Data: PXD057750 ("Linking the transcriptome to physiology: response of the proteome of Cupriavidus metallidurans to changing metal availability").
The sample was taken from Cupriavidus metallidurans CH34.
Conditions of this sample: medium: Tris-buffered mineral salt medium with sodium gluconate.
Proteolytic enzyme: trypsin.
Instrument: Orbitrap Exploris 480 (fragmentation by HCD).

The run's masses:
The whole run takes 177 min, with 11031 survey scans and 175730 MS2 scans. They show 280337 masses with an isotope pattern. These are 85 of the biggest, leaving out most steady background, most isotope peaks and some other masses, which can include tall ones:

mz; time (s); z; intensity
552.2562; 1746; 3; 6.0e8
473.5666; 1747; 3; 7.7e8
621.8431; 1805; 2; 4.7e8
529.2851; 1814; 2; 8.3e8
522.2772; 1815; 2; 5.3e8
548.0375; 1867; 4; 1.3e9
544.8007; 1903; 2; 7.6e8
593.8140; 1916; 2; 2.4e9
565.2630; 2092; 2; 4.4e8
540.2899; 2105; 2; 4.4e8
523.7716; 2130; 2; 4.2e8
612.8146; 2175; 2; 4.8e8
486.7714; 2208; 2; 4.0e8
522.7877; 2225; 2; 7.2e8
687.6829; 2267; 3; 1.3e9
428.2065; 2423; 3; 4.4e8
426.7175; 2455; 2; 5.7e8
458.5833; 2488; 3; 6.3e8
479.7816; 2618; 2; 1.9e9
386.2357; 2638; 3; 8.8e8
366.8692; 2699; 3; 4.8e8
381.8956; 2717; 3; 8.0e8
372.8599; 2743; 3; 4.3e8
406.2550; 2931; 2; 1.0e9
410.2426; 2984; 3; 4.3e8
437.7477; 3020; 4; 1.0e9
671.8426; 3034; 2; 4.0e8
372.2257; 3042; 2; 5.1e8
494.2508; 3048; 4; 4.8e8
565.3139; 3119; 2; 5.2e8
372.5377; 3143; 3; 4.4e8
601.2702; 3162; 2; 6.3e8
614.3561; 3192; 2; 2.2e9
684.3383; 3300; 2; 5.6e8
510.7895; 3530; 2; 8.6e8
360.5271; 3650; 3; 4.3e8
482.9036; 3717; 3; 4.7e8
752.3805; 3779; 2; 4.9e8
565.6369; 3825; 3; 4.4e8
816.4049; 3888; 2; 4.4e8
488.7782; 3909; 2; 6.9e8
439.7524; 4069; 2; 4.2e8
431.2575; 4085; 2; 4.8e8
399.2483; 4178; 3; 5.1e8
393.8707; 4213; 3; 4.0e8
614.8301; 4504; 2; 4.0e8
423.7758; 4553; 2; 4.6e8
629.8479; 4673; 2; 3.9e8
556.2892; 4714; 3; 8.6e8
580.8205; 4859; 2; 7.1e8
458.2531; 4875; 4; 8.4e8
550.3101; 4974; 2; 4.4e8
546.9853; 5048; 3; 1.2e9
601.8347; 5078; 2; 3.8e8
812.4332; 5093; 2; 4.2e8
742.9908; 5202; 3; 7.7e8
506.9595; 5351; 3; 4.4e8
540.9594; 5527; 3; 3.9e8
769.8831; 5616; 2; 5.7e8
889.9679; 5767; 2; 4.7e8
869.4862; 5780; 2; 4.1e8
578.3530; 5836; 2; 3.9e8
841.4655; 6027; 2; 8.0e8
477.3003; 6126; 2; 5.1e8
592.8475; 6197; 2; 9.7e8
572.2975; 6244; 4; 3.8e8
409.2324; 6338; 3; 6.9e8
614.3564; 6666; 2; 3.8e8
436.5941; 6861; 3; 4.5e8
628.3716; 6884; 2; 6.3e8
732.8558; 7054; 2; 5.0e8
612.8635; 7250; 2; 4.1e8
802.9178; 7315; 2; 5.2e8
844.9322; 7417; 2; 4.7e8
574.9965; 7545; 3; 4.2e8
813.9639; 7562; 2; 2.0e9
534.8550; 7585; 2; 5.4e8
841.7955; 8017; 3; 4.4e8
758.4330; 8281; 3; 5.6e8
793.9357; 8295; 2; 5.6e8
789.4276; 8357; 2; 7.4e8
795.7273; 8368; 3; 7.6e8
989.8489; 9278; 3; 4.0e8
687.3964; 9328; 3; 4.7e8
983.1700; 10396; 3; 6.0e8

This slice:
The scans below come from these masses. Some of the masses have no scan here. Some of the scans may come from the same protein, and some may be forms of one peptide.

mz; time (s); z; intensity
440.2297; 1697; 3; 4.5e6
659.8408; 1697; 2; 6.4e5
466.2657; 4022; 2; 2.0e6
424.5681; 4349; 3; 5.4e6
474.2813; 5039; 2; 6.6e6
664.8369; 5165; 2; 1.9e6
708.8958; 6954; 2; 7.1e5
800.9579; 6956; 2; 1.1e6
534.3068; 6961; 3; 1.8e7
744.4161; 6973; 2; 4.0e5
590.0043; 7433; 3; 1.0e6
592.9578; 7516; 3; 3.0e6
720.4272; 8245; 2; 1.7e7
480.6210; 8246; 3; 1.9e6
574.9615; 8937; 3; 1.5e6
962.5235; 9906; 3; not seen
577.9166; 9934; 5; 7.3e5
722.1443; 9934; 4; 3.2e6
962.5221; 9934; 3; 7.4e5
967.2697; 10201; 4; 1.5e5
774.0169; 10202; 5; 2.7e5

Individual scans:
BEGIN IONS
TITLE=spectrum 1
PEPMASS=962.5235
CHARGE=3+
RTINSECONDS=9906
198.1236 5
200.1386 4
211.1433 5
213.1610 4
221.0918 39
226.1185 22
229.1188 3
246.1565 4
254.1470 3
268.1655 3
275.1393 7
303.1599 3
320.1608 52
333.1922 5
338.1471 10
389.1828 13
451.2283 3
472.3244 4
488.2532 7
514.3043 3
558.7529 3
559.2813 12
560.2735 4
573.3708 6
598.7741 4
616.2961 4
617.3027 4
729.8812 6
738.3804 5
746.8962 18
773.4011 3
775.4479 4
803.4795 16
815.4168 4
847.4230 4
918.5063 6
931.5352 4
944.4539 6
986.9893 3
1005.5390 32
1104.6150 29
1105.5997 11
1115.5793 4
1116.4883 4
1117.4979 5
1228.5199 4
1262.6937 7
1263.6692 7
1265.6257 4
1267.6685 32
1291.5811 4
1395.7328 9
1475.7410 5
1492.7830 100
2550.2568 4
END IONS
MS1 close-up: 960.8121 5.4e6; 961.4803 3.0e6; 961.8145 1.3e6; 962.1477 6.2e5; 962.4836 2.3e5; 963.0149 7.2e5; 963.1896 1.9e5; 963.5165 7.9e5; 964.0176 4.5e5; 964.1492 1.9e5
Candidate: AEHLTDEIRPALQALATQLAALPEWK
Estimated confidence: weak
Not ruled out: nothing close
From: Glutamate--tRNA ligase (gltX, Q1LLF7), if the peptide is right
Peak assignments:
- y2, 333.19
- y4, 559.28
- b3, 338.15
- b4, 451.23
- b4^2, 226.12
- b11^2, 617.30
- b14^2, 773.40

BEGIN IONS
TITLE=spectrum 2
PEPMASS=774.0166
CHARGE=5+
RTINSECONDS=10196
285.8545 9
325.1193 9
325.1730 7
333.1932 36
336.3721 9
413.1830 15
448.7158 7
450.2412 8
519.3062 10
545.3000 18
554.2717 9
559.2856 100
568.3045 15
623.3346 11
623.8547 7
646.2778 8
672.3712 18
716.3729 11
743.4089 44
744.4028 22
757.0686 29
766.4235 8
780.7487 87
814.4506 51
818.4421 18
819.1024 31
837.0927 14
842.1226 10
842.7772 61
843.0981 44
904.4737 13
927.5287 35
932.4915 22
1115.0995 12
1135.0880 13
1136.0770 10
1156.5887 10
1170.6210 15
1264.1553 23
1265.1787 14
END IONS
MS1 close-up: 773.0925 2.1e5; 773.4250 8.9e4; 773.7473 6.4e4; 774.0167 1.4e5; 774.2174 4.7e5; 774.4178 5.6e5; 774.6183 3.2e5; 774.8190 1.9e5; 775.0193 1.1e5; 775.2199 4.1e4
Candidate: GEPQADAALKAEHLTDEIRPALQALATQLAALPEWK
Estimated confidence: strong
Not ruled out: nothing close
From: Glutamate--tRNA ligase (gltX, Q1LLF7)
Peak assignments:
- y2, 333.19
- y4, 559.29
- y5, 672.37
- y6, 743.41
- y7, 814.45
- y8, 927.53
- b14^2, 716.37
- b23^3, 819.10
- b24^3, 842.78
- int. PEW, 413.18

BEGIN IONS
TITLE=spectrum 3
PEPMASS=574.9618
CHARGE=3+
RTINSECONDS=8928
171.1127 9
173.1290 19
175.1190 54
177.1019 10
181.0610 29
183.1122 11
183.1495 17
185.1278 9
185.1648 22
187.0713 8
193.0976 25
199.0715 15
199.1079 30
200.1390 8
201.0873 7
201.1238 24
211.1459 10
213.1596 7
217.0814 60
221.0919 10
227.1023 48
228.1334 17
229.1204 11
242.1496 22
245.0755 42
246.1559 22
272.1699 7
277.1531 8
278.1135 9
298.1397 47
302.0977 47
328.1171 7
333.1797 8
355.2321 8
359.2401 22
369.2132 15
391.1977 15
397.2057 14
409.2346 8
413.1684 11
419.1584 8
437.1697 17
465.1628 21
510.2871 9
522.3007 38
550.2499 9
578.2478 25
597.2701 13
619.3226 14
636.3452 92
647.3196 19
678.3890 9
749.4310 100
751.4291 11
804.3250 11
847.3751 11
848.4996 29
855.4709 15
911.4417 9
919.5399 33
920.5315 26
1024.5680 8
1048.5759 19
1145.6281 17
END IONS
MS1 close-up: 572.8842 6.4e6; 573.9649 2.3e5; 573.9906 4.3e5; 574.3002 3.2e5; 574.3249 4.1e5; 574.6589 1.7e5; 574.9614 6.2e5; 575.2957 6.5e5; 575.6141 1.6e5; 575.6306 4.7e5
Candidate: DEGYLPEAVLNYLAR
Estimated confidence: very strong
Not ruled out: nothing close
From: Glutamate--tRNA ligase (gltX, Q1LLF7)
Peak assignments:
- y1, 175.12
- y2, 246.16
- y3, 359.24
- y4, 522.30
- y5, 636.35
- y6, 749.43
- y7, 848.50
- y8, 919.54
- y9, 1048.58
- y10, 1145.63
- b2, 245.08
- b3, 302.10
- b4, 465.16
- b5, 578.25
- y5-NH3, 619.32
- a2, 217.08
- a4, 437.17
- a5, 550.25
- int. AV, 171.11
- int. LP-CO, 183.15
- int. LA, 185.13
- int. VL-CO, 185.16
- int. EG, 187.07
- int. GY-CO, 193.10
- int. PE-CO, 199.11
- int. LN-CO, 200.14
- int. EA, 201.09
- int. LP, 211.15
- int. VL, 213.16
- int. GY, 221.09
- int. PE, 227.10
- int. LN, 228.13
- int. YL, 277.15
- int. NY, 278.11
- int. PEA, 298.14
- int. LNY, 391.20
- int. PEAV, 397.21

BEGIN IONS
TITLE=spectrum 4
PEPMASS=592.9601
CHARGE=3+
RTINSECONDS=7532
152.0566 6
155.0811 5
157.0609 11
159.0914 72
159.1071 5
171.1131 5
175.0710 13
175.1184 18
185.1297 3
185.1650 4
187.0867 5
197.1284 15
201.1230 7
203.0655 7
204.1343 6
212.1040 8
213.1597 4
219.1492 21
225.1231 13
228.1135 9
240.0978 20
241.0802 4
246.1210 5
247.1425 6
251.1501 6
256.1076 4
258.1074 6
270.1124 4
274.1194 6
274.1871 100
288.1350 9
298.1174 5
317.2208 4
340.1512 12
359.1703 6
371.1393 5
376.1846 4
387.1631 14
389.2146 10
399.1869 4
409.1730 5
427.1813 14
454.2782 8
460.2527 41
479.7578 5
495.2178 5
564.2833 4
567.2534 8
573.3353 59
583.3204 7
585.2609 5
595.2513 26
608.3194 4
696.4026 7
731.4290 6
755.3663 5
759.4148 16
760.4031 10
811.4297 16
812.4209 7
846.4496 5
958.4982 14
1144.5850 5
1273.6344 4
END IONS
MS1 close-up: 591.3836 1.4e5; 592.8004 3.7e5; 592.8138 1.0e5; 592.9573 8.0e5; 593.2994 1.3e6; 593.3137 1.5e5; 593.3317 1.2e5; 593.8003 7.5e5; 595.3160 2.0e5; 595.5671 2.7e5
Candidate: EQFVEWFDLEHLGK
Estimated confidence: very strong
Not ruled out: nothing close
From: Glutamate--tRNA ligase (gltX, Q1LLF7)
Peak assignments:
- y2, 204.13
- y3, 317.22
- y4, 454.28
- y5, 583.32
- y6, 696.40
- y7, 811.43
- y8, 958.50
- y8^2, 479.76
- y9, 1144.59
- y10, 1273.63
- b2, 258.11
- y9-NH3^2, 564.28
- b2-H2O, 240.10
- b2-NH3, 241.08
- b3-H2O, 387.16
- int. FVE, 376.18
- int. DLEH, 495.22
- W immonium, 159.09

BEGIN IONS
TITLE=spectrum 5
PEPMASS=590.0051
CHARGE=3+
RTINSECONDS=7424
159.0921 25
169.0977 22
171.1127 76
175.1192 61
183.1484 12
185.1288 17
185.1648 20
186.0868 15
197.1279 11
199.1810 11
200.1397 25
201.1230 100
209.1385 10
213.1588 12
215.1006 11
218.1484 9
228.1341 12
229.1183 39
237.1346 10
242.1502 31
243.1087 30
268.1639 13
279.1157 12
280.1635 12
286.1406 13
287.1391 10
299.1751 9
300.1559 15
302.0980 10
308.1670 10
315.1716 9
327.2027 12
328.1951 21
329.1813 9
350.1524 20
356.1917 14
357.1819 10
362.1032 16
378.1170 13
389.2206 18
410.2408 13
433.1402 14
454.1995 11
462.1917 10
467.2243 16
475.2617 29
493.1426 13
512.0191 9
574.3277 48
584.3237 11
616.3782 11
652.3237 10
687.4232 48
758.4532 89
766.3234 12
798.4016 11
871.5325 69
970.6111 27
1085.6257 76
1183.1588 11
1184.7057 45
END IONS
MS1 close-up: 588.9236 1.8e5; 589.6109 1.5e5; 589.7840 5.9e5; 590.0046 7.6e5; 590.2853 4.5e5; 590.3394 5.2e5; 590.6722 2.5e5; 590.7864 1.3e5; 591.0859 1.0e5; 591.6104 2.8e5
Candidate: VEGANLVDVIALVK[Carbamidomethyl]DR
Estimated confidence: moderate
Not ruled out: nothing close
From: Glutamate--tRNA ligase (gltX, Q1LLF7), if the peptide is right
Peak assignments:
- y1, 175.12
- y3, 475.26
- y4, 574.33
- y5, 687.42
- y6, 758.45
- y7, 871.53
- y8, 970.61
- y9, 1085.63
- y10, 1184.71
- b2, 229.12
- b3, 286.14
- b4, 357.18
- b8, 798.40
- b5-NH3, 454.20
- a2, 201.12
- a4, 329.18
- parent-NH3^3, 584.32
- int. IA, 185.13
- int. LV-CO, 185.16
- int. AN, 186.09
- int. NL-CO, 200.14
- int. LV, 213.16
- int. NL, 228.13
- int. GAN, 243.11
- int. NLV, 327.20
- int. GANL, 356.19

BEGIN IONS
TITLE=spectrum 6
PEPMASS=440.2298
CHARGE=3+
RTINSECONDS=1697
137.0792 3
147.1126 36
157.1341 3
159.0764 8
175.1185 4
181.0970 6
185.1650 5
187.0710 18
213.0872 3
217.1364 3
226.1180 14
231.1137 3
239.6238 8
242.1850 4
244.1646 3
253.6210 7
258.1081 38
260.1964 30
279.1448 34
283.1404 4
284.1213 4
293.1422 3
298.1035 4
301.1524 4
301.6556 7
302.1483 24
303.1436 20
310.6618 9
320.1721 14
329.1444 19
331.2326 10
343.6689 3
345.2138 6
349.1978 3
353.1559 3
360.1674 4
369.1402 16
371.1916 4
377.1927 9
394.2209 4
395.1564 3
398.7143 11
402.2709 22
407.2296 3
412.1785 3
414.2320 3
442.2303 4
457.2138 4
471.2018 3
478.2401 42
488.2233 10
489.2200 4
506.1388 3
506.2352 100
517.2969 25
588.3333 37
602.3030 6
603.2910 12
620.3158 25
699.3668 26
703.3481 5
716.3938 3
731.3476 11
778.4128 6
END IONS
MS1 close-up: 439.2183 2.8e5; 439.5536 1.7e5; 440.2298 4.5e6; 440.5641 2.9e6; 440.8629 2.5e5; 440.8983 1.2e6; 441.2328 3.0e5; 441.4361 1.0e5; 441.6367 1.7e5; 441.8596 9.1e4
Candidate: YRGEPQADAALK
Estimated confidence: very strong
Not ruled out: nothing close
From: Glutamate--tRNA ligase (gltX, Q1LLF7)
Peak assignments:
- y1, 147.11
- y2, 260.20
- y3, 331.23
- y4, 402.27
- y5, 517.30
- y6, 588.33
- y7, 716.39
- y8^2, 407.23
- b2, 320.17
- b3, 377.19
- b4, 506.24
- b4^2, 253.62
- b5, 603.29
- b5^2, 302.15
- b6, 731.35
- y2-H2O, 242.19
- y7-NH3, 699.37
- y8-NH3^2, 398.71
- b2-NH3, 303.14
- b3-NH3, 360.17
- b4-H2O, 488.22
- b5-H2O^2, 293.14
- a3, 349.20
- a4, 478.24
- a6, 703.35
- int. GE-CO, 159.08
- int. GE, 187.07
- int. PQ, 226.12
- int. ADA, 258.11
- int. GEP, 284.12
- int. ADAA, 329.14
- int. DAAL, 371.19

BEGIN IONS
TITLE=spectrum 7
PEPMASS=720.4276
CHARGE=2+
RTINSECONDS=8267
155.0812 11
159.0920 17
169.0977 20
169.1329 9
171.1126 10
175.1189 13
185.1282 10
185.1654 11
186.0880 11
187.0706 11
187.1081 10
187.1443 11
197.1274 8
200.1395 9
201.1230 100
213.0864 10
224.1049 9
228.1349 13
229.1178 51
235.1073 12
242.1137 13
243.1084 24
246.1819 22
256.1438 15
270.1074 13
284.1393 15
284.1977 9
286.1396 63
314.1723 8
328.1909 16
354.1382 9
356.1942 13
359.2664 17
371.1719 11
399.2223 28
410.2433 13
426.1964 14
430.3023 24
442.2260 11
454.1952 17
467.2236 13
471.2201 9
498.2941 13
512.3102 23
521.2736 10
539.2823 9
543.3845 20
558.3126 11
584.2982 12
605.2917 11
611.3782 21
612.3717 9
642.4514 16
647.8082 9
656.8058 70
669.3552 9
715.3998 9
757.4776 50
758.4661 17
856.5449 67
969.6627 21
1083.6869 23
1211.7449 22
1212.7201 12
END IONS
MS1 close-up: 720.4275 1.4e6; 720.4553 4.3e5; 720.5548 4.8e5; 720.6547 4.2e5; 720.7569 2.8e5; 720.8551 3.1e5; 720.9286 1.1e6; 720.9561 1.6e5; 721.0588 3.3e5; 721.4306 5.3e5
Candidate: VEGANLVDVIALVK
Estimated confidence: very strong
Not ruled out: nothing close
From: Glutamate--tRNA ligase (gltX, Q1LLF7)
Peak assignments:
- y2, 246.18
- y3, 359.27
- y4, 430.30
- y5, 543.38
- y6, 642.45
- y7, 757.48
- y8, 856.54
- y10, 1083.69
- y12, 1211.74
- b2, 229.12
- b3, 286.14
- b5, 471.22
- b6, 584.30
- b5-NH3, 454.20
- a2, 201.12
- int. IA, 185.13
- int. AN, 186.09
- int. EG, 187.07
- int. NL-CO, 200.14
- int. NL, 228.13
- int. GAN, 243.11
- int. VIA, 284.20
- int. VDV, 314.17
- int. GANL, 356.19
- int. DVIA, 399.22
- int. NLVD, 442.23

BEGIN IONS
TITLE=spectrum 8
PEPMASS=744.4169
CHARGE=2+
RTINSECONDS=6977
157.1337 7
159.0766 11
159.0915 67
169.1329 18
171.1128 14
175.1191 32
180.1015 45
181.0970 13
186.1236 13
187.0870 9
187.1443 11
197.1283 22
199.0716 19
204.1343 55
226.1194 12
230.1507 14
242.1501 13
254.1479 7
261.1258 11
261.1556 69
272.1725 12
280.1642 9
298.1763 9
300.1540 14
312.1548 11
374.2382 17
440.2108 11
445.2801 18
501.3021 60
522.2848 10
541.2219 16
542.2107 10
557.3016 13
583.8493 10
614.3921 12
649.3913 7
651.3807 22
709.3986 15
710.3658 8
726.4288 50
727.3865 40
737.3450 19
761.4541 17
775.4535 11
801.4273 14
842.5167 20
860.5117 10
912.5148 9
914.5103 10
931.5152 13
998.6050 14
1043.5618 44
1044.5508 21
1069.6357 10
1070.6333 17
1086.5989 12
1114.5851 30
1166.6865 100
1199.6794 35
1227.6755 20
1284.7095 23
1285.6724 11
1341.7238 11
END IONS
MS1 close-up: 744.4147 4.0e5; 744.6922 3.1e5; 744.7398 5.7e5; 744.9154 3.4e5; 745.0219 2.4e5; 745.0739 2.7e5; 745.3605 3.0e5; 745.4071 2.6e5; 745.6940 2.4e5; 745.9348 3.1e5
Candidate: ADLTRPFIEALGGK
Estimated confidence: very strong
Not ruled out: nothing close
From: Glutamate--tRNA ligase (gltX, Q1LLF7)
Peak assignments:
- y2, 204.13
- y3, 261.16
- y4, 374.24
- y5, 445.28
- y9, 931.52
- y12^2, 651.38
- b3, 300.15
- b5, 557.30
- b7, 801.43
- b8, 914.51
- b9, 1043.56
- b9^2, 522.28
- b10, 1114.59
- b11, 1227.68
- b12, 1284.71
- b13, 1341.72
- y2-H2O, 186.12
- y10-H2O, 1069.64
- a2, 159.08
- a10, 1086.60
- a11, 1199.68
- int. ALG, 242.15

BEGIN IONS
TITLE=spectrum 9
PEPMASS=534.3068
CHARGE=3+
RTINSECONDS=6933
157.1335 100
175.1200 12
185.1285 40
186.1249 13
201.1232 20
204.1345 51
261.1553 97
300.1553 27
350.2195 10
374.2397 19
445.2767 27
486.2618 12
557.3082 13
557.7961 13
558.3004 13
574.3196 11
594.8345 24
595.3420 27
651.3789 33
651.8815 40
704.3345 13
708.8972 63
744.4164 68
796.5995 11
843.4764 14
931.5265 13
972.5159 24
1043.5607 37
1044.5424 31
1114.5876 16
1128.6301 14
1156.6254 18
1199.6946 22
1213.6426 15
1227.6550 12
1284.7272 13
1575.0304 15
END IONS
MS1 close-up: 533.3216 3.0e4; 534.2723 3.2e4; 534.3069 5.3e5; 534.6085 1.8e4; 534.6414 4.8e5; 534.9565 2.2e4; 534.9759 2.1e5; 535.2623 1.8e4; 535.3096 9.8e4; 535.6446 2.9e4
Against scan 8, the neutral mass is about 113.08 Da heavier. Shared peaks include scan 8's y2, y3, y4, y5, y9 and y12^2. Shifted by that mass: that scan's b9 to 1156.63 (b10 here).
Candidate: LADLTRPFIEALGGK
Estimated confidence: very strong
Not ruled out: nothing close
From: Glutamate--tRNA ligase (gltX, Q1LLF7)
Peak assignments:
- y2, 204.13
- y3, 261.16
- y4, 374.24
- y5, 445.28
- y6, 574.32
- y9, 931.53
- y11^2, 594.83
- y12^2, 651.38
- y13^2, 708.90
- y14^2, 744.42
- b2, 185.13
- b3, 300.16
- b10, 1156.63
- y2-H2O, 186.12
- y12-NH3, 1284.73
- a2, 157.13
- y12^2 isotope, 651.88

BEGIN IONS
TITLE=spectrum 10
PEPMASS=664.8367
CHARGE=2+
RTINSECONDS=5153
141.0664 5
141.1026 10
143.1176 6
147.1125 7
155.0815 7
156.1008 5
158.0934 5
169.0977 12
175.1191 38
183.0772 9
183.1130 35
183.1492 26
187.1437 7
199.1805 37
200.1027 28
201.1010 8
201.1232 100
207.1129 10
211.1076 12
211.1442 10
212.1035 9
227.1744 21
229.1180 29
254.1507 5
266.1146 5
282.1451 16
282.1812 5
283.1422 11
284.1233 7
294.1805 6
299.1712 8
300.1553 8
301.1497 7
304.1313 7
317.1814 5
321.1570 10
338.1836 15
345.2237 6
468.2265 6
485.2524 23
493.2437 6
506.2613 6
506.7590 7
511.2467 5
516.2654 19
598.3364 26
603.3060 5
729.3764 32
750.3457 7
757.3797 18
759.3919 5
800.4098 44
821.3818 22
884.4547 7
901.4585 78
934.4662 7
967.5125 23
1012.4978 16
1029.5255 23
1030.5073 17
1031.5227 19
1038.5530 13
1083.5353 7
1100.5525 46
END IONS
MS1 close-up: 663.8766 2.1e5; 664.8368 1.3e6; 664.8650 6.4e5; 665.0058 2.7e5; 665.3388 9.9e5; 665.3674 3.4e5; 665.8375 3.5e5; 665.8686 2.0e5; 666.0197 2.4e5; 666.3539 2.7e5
Candidate: EVAQTAMLFYR
Estimated confidence: very strong
Not ruled out: nothing close
From: Glutamate--tRNA ligase (gltX, Q1LLF7)
Peak assignments:
- y1, 175.12
- y2, 338.18
- y3, 485.25
- y4, 598.34
- y5, 729.38
- y6, 800.41
- y7, 901.46
- y8, 1029.53
- y9, 1100.55
- b2, 229.12
- b3, 300.16
- y1-NH3, 158.09
- y2-NH3, 321.16
- y3-NH3, 468.23
- y8-NH3, 1012.50
- y8-H2O^2, 506.26
- y9-NH3, 1083.54
- b2-H2O, 211.11
- b3-H2O, 282.15
- b5-H2O, 511.25
- a2, 201.12
- int. AQ, 200.10
- int. AQT-H2O, 283.14
- int. VAQ, 299.17
- int. AQT, 301.15
- int. TAM, 304.13
Probably mixed in: LIAPIAM[Oxidation]EEGLR, 2+, precursor 664.87. Ions: b2 227.17, y3 345.22, y5 603.31, y6 750.35, y7 821.38, y8 934.47, y9 1031.52

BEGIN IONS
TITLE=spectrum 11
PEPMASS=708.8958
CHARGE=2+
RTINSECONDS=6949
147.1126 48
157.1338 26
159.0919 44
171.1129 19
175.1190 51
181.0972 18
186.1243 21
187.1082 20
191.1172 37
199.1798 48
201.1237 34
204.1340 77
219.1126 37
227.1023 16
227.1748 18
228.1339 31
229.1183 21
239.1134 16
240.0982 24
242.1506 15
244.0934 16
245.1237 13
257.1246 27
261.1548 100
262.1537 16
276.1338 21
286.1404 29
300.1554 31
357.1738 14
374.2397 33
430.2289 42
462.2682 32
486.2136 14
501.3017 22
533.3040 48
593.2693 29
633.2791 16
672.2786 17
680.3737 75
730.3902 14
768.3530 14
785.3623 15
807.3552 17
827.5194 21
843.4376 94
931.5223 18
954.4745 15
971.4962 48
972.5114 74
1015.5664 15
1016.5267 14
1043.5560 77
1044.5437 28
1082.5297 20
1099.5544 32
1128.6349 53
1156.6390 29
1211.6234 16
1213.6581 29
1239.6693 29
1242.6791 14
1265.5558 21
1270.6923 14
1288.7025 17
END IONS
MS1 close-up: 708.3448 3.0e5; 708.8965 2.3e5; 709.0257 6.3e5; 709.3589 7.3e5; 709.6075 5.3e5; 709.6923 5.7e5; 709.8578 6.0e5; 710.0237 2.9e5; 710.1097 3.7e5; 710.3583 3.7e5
Compared with scan 8, the neutral mass is about 71.04 Da lighter. Recurring here: scan 8's y2, y3, y4 and y9. Shifted by that mass: scan 8's b3 to 229.12 (b2 here), b7 to 730.39 (b6 here), b9 to 972.51 (b8 here), b10 to 1043.56 (b9 here), b11 to 1156.64 (b10 here).
Candidate: DLTRPFIEALGGK
Estimated confidence: very strong
Not ruled out: nothing close
From: Glutamate--tRNA ligase (gltX, Q1LLF7)
Peak assignments:
- y1, 147.11
- y2, 204.13
- y3, 261.15
- y4, 374.24
- y9, 931.52
- b2, 229.12
- b6, 730.39
- b8, 972.51
- b9, 1043.56
- b10, 1156.64
- b11, 1213.66
- b12, 1270.69
- y2-H2O, 186.12
- y2-NH3, 187.11
- a2, 201.12
- a10, 1128.63
- a12, 1242.68
- int. LGG, 228.13
- int. ALG, 242.15

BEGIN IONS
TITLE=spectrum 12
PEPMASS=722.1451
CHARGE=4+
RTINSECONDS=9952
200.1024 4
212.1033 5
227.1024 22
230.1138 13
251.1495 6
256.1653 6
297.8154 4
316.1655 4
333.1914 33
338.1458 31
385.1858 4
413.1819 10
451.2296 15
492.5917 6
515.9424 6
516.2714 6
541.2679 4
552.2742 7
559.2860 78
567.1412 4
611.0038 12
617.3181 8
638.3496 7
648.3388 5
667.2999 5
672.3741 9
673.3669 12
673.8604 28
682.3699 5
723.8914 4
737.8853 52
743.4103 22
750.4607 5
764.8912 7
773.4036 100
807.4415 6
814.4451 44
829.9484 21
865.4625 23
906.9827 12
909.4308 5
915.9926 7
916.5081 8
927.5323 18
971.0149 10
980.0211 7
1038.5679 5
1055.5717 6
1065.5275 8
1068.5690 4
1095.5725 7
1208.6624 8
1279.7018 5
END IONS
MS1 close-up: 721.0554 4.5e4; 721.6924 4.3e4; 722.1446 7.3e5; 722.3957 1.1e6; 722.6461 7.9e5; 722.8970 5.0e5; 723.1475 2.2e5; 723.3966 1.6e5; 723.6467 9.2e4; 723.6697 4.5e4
Relative to scan 2, the neutral mass is about 980.50 Da lighter. Recurring here: scan 2's y2, y4, y5, y6, y7 and y8. Shifted by that mass, divided by the ion's charge: scan 2's b24^3 to 515.94 (b14^3 here).
Candidate: AEHLTDEIRPALQALATQLAALPEWK
Estimated confidence: very strong
Not ruled out: nothing close
From: Glutamate--tRNA ligase (gltX, Q1LLF7)
Peak assignments:
- y2, 333.19
- y4, 559.29
- y5, 672.37
- y6, 743.41
- y7, 814.45
- y8, 927.53
- y9, 1055.57
- b3, 338.15
- b4, 451.23
- b5, 552.27
- b6, 667.30
- b8, 909.43
- b9, 1065.53
- b11^2, 617.32
- b12^2, 673.86
- b13^2, 737.89
- b14^2, 773.40
- b14^3, 515.94
- b15^2, 829.95
- b16^2, 865.46
- b17^2, 915.99
- b17^3, 611.00
- b18^2, 980.02
- y2-NH3, 316.17
- y4-H2O, 541.27
- y9-NH3, 1038.57
- b14-NH3^2, 764.89
- b17-H2O^2, 906.98
- b18-H2O^2, 971.01
- int. QA, 200.10
- int. TQ-H2O, 212.10
- int. PE, 227.10
- int. TQ, 230.11
- int. HL, 251.15
- int. ALA, 256.17
- int. PEW, 413.18

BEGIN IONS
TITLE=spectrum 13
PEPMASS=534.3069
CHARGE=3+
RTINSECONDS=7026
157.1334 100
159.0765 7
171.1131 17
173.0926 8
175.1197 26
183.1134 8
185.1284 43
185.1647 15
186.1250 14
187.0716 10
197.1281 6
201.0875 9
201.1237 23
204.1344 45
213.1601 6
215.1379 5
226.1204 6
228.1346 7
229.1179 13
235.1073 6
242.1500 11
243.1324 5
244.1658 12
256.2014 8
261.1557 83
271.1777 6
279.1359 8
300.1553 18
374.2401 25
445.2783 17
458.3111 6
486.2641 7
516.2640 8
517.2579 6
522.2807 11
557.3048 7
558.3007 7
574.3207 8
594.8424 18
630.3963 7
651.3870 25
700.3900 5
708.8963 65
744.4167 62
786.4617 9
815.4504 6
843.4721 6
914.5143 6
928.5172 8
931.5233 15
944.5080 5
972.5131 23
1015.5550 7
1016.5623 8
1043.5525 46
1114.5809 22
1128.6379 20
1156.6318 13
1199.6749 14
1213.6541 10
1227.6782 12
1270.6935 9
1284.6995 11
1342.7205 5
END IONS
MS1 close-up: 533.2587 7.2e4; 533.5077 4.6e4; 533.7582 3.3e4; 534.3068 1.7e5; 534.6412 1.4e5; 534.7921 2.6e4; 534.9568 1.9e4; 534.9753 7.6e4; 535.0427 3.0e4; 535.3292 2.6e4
Same precursor as scan 9, but 2 min later. Shared peaks include that scan's y4, y5, y6, y9, y11^2, y12^2, y13^2 and y14^2.
Candidate: LADLTRPFIEALGGK
Estimated confidence: very strong
Not ruled out: nothing close
From: Glutamate--tRNA ligase (gltX, Q1LLF7)
Peak assignments:
- y2, 204.13
- y3, 261.16
- y4, 374.24
- y5, 445.28
- y6, 574.32
- y9, 931.52
- y11^2, 594.84
- y12^2, 651.39
- y13^2, 708.90
- y14^2, 744.42
- b2, 185.13
- b3, 300.16
- b8, 914.51
- b10, 1156.63
- b11, 1227.68
- y2-H2O, 186.13
- y13-NH3^2, 700.39
- a2, 157.13
- a10, 1128.64
- a11, 1199.67
- int. AD-CO, 159.08
- int. LG, 171.11
- int. EA-CO, 173.09
- int. AD, 187.07
- int. LT-H2O, 197.13
- int. EA, 201.09
- int. DL-CO, 201.12
- int. LT, 215.14
- int. LGG, 228.13
- int. DL, 229.12
- int. ALG, 242.15
- int. IE, 243.13
- int. DLTR, 486.26

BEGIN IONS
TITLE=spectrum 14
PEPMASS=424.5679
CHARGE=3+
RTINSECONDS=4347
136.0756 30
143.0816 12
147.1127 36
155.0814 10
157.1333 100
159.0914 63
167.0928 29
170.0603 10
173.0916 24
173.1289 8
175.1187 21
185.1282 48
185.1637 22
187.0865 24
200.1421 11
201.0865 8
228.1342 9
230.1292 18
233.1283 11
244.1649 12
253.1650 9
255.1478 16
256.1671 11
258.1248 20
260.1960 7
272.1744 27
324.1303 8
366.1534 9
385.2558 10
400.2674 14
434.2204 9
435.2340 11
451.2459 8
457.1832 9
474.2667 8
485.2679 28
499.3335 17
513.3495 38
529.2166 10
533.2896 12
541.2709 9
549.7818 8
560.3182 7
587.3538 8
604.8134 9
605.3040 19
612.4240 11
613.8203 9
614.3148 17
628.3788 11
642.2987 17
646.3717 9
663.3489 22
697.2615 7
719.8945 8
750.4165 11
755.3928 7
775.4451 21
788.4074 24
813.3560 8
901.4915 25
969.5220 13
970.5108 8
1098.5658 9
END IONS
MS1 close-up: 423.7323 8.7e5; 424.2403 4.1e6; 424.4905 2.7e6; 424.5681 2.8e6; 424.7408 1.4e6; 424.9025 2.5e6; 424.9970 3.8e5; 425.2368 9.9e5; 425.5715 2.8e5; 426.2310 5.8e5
Candidate: LAWLNNHYIK
Estimated confidence: very strong
Not ruled out: nothing close
From: Glutamate--tRNA ligase (gltX, Q1LLF7)
Peak assignments:
- y1, 147.11
- y2, 260.20
- y4, 560.32
- y6, 788.41
- y7, 901.49
- y7^2, 451.25
- b2, 185.13
- a2, 157.13
- int. NNH, 366.15
- int. NNHY, 529.22
- Y immonium, 136.08
- W immonium, 159.09

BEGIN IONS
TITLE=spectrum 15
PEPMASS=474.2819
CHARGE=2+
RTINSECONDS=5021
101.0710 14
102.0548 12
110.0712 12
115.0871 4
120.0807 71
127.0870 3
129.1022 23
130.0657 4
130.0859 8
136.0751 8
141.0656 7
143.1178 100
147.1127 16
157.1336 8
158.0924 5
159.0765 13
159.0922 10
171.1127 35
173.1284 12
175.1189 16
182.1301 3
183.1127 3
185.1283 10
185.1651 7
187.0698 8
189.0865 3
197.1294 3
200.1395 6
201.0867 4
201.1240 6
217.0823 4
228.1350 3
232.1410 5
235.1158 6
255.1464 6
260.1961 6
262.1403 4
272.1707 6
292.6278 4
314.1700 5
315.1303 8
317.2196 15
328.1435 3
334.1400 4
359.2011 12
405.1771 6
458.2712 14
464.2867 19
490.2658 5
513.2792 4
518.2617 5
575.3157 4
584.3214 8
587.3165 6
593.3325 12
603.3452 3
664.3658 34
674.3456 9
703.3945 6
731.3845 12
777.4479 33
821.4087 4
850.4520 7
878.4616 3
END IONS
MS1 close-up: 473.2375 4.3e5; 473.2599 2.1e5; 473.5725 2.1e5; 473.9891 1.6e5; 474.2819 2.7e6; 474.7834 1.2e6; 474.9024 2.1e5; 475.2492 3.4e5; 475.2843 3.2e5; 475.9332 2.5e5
Candidate: AVLAEFGLK
Estimated confidence: very strong
Not ruled out: nothing close
From: Glutamate--tRNA ligase (gltX, Q1LLF7)
Peak assignments:
- y1, 147.11
- y2, 260.20
- y3, 317.22
- y4, 464.29
- y5, 593.33
- y6, 664.37
- y7, 777.45
- b2, 171.11
- y1-H2O, 129.10
- y1-NH3, 130.09
- y5-H2O, 575.32
- a2, 143.12
- int. LA-CO, 157.13
- int. LA, 185.13
- int. AE, 201.09
- int. LAE, 314.17
- int. EFG, 334.14
- int. AEFG, 405.18
- E immonium, 102.05
- F immonium, 120.08

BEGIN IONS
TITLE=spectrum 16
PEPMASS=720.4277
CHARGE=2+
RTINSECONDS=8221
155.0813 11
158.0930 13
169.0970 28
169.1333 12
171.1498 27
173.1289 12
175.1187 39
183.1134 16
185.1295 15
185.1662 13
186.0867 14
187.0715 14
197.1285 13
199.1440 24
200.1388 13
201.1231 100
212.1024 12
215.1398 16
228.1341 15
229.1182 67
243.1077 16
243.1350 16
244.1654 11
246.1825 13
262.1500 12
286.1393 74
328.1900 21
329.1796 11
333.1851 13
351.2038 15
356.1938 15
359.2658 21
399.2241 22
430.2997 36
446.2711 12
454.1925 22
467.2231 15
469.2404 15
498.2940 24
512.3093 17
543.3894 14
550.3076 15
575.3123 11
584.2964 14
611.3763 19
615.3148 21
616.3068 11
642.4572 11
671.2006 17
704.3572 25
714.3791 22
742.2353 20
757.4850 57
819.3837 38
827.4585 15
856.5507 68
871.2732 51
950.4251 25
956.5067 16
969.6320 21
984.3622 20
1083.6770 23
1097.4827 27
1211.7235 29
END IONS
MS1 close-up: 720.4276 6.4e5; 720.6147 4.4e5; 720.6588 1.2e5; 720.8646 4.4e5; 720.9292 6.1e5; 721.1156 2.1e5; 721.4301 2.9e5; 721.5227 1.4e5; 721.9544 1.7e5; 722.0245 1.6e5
The same precursor as scan 7. Recurring here: that scan's y3, y4, y5, y6, y7, y8, y10 and y12.
Candidate: VEGANLVDVIALVK
Estimated confidence: very strong
Not ruled out: nothing close
From: Glutamate--tRNA ligase (gltX, Q1LLF7)
Peak assignments:
- y2, 246.18
- y3, 359.27
- y4, 430.30
- y5, 543.39
- y6, 642.46
- y7, 757.49
- y8, 856.55
- y9, 969.63
- y10, 1083.68
- y12, 1211.72
- b2, 229.12
- b3, 286.14
- b6, 584.30
- b5-NH3, 454.19
- a2, 201.12
- int. GAN, 243.11
- int. GANL, 356.19
- int. DVIA, 399.22

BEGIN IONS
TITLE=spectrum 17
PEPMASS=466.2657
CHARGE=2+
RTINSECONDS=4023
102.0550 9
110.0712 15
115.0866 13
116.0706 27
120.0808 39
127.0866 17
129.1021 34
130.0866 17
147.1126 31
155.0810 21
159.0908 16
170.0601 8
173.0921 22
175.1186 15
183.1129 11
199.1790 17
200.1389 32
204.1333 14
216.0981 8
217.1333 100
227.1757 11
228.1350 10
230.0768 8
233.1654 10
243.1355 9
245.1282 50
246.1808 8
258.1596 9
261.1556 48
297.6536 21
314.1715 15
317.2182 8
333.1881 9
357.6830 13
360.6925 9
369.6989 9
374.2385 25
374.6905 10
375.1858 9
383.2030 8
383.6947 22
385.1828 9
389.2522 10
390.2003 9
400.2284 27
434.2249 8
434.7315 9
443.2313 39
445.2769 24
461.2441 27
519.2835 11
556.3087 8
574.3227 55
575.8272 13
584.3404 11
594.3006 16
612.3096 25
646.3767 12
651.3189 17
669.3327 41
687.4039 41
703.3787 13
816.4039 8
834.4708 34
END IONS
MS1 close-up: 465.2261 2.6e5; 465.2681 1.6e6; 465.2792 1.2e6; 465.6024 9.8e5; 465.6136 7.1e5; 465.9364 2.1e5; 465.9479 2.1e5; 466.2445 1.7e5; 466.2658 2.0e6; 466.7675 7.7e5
Against scan 11, this peptide measures about 485.26 Da lighter. Recurring here: scan 11's y1, y2, y3 and y4. Moved by the same mass: scan 11's b6 to 245.13 (b2 here).
Candidate: PFIEALGGK
Estimated confidence: very strong
Not ruled out: nothing close
From: Glutamate--tRNA ligase (gltX, Q1LLF7)
Peak assignments:
- y1, 147.11
- y2, 204.13
- y3, 261.16
- y4, 374.24
- y5, 445.28
- y6, 574.32
- y7, 687.40
- y8, 834.47
- b2, 245.13
- y1-H2O, 129.10
- y1-NH3, 130.09
- y6-H2O, 556.31
- a2, 217.13
- int. LGG, 228.14
- int. IEA, 314.17
- int. FIE, 390.20
- E immonium, 102.06
- F immonium, 120.08

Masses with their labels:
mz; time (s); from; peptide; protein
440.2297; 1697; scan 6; YRGEPQADAALK; gltX
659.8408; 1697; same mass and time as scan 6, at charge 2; YRGEPQADAALK; gltX
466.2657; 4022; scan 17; PFIEALGGK; gltX
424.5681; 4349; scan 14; LAWLNNHYIK; gltX
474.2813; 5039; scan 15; AVLAEFGLK; gltX
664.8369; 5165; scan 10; EVAQTAMLFYR; gltX
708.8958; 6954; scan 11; DLTRPFIEALGGK; gltX
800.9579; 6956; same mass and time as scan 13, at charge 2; LADLTRPFIEALGGK; gltX
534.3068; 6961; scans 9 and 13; LADLTRPFIEALGGK; gltX
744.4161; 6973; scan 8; ADLTRPFIEALGGK; gltX
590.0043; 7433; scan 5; VEGANLVDVIALVK[Carbamidomethyl]DR (uncertain); gltX, if the peptide is right
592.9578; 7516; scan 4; EQFVEWFDLEHLGK; gltX
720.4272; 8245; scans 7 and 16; VEGANLVDVIALVK; gltX
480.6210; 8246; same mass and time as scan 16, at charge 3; VEGANLVDVIALVK; gltX
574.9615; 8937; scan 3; DEGYLPEAVLNYLAR; gltX
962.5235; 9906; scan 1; AEHLTDEIRPALQALATQLAALPEWK (uncertain); gltX, if the peptide is right
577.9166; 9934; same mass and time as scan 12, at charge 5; AEHLTDEIRPALQALATQLAALPEWK; gltX
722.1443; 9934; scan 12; AEHLTDEIRPALQALATQLAALPEWK; gltX
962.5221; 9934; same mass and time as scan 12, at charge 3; AEHLTDEIRPALQALATQLAALPEWK; gltX
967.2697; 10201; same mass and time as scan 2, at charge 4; GEPQADAALKAEHLTDEIRPALQALATQLAALPEWK; gltX
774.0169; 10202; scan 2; GEPQADAALKAEHLTDEIRPALQALATQLAALPEWK; gltX

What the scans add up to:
- Scans 2, 3, 4, 6, 7, 8, 9, 10, 11, 12, 13, 14, 15, 16 and 17: 13 peptides of Glutamate--tRNA ligase (gltX, Q1LLF7). These scans cover residues 258-272, 286-299, 309-318, 325-353, 361-407 and 417-425 of its 465 residues. Scans 1 and 5 may belong here too.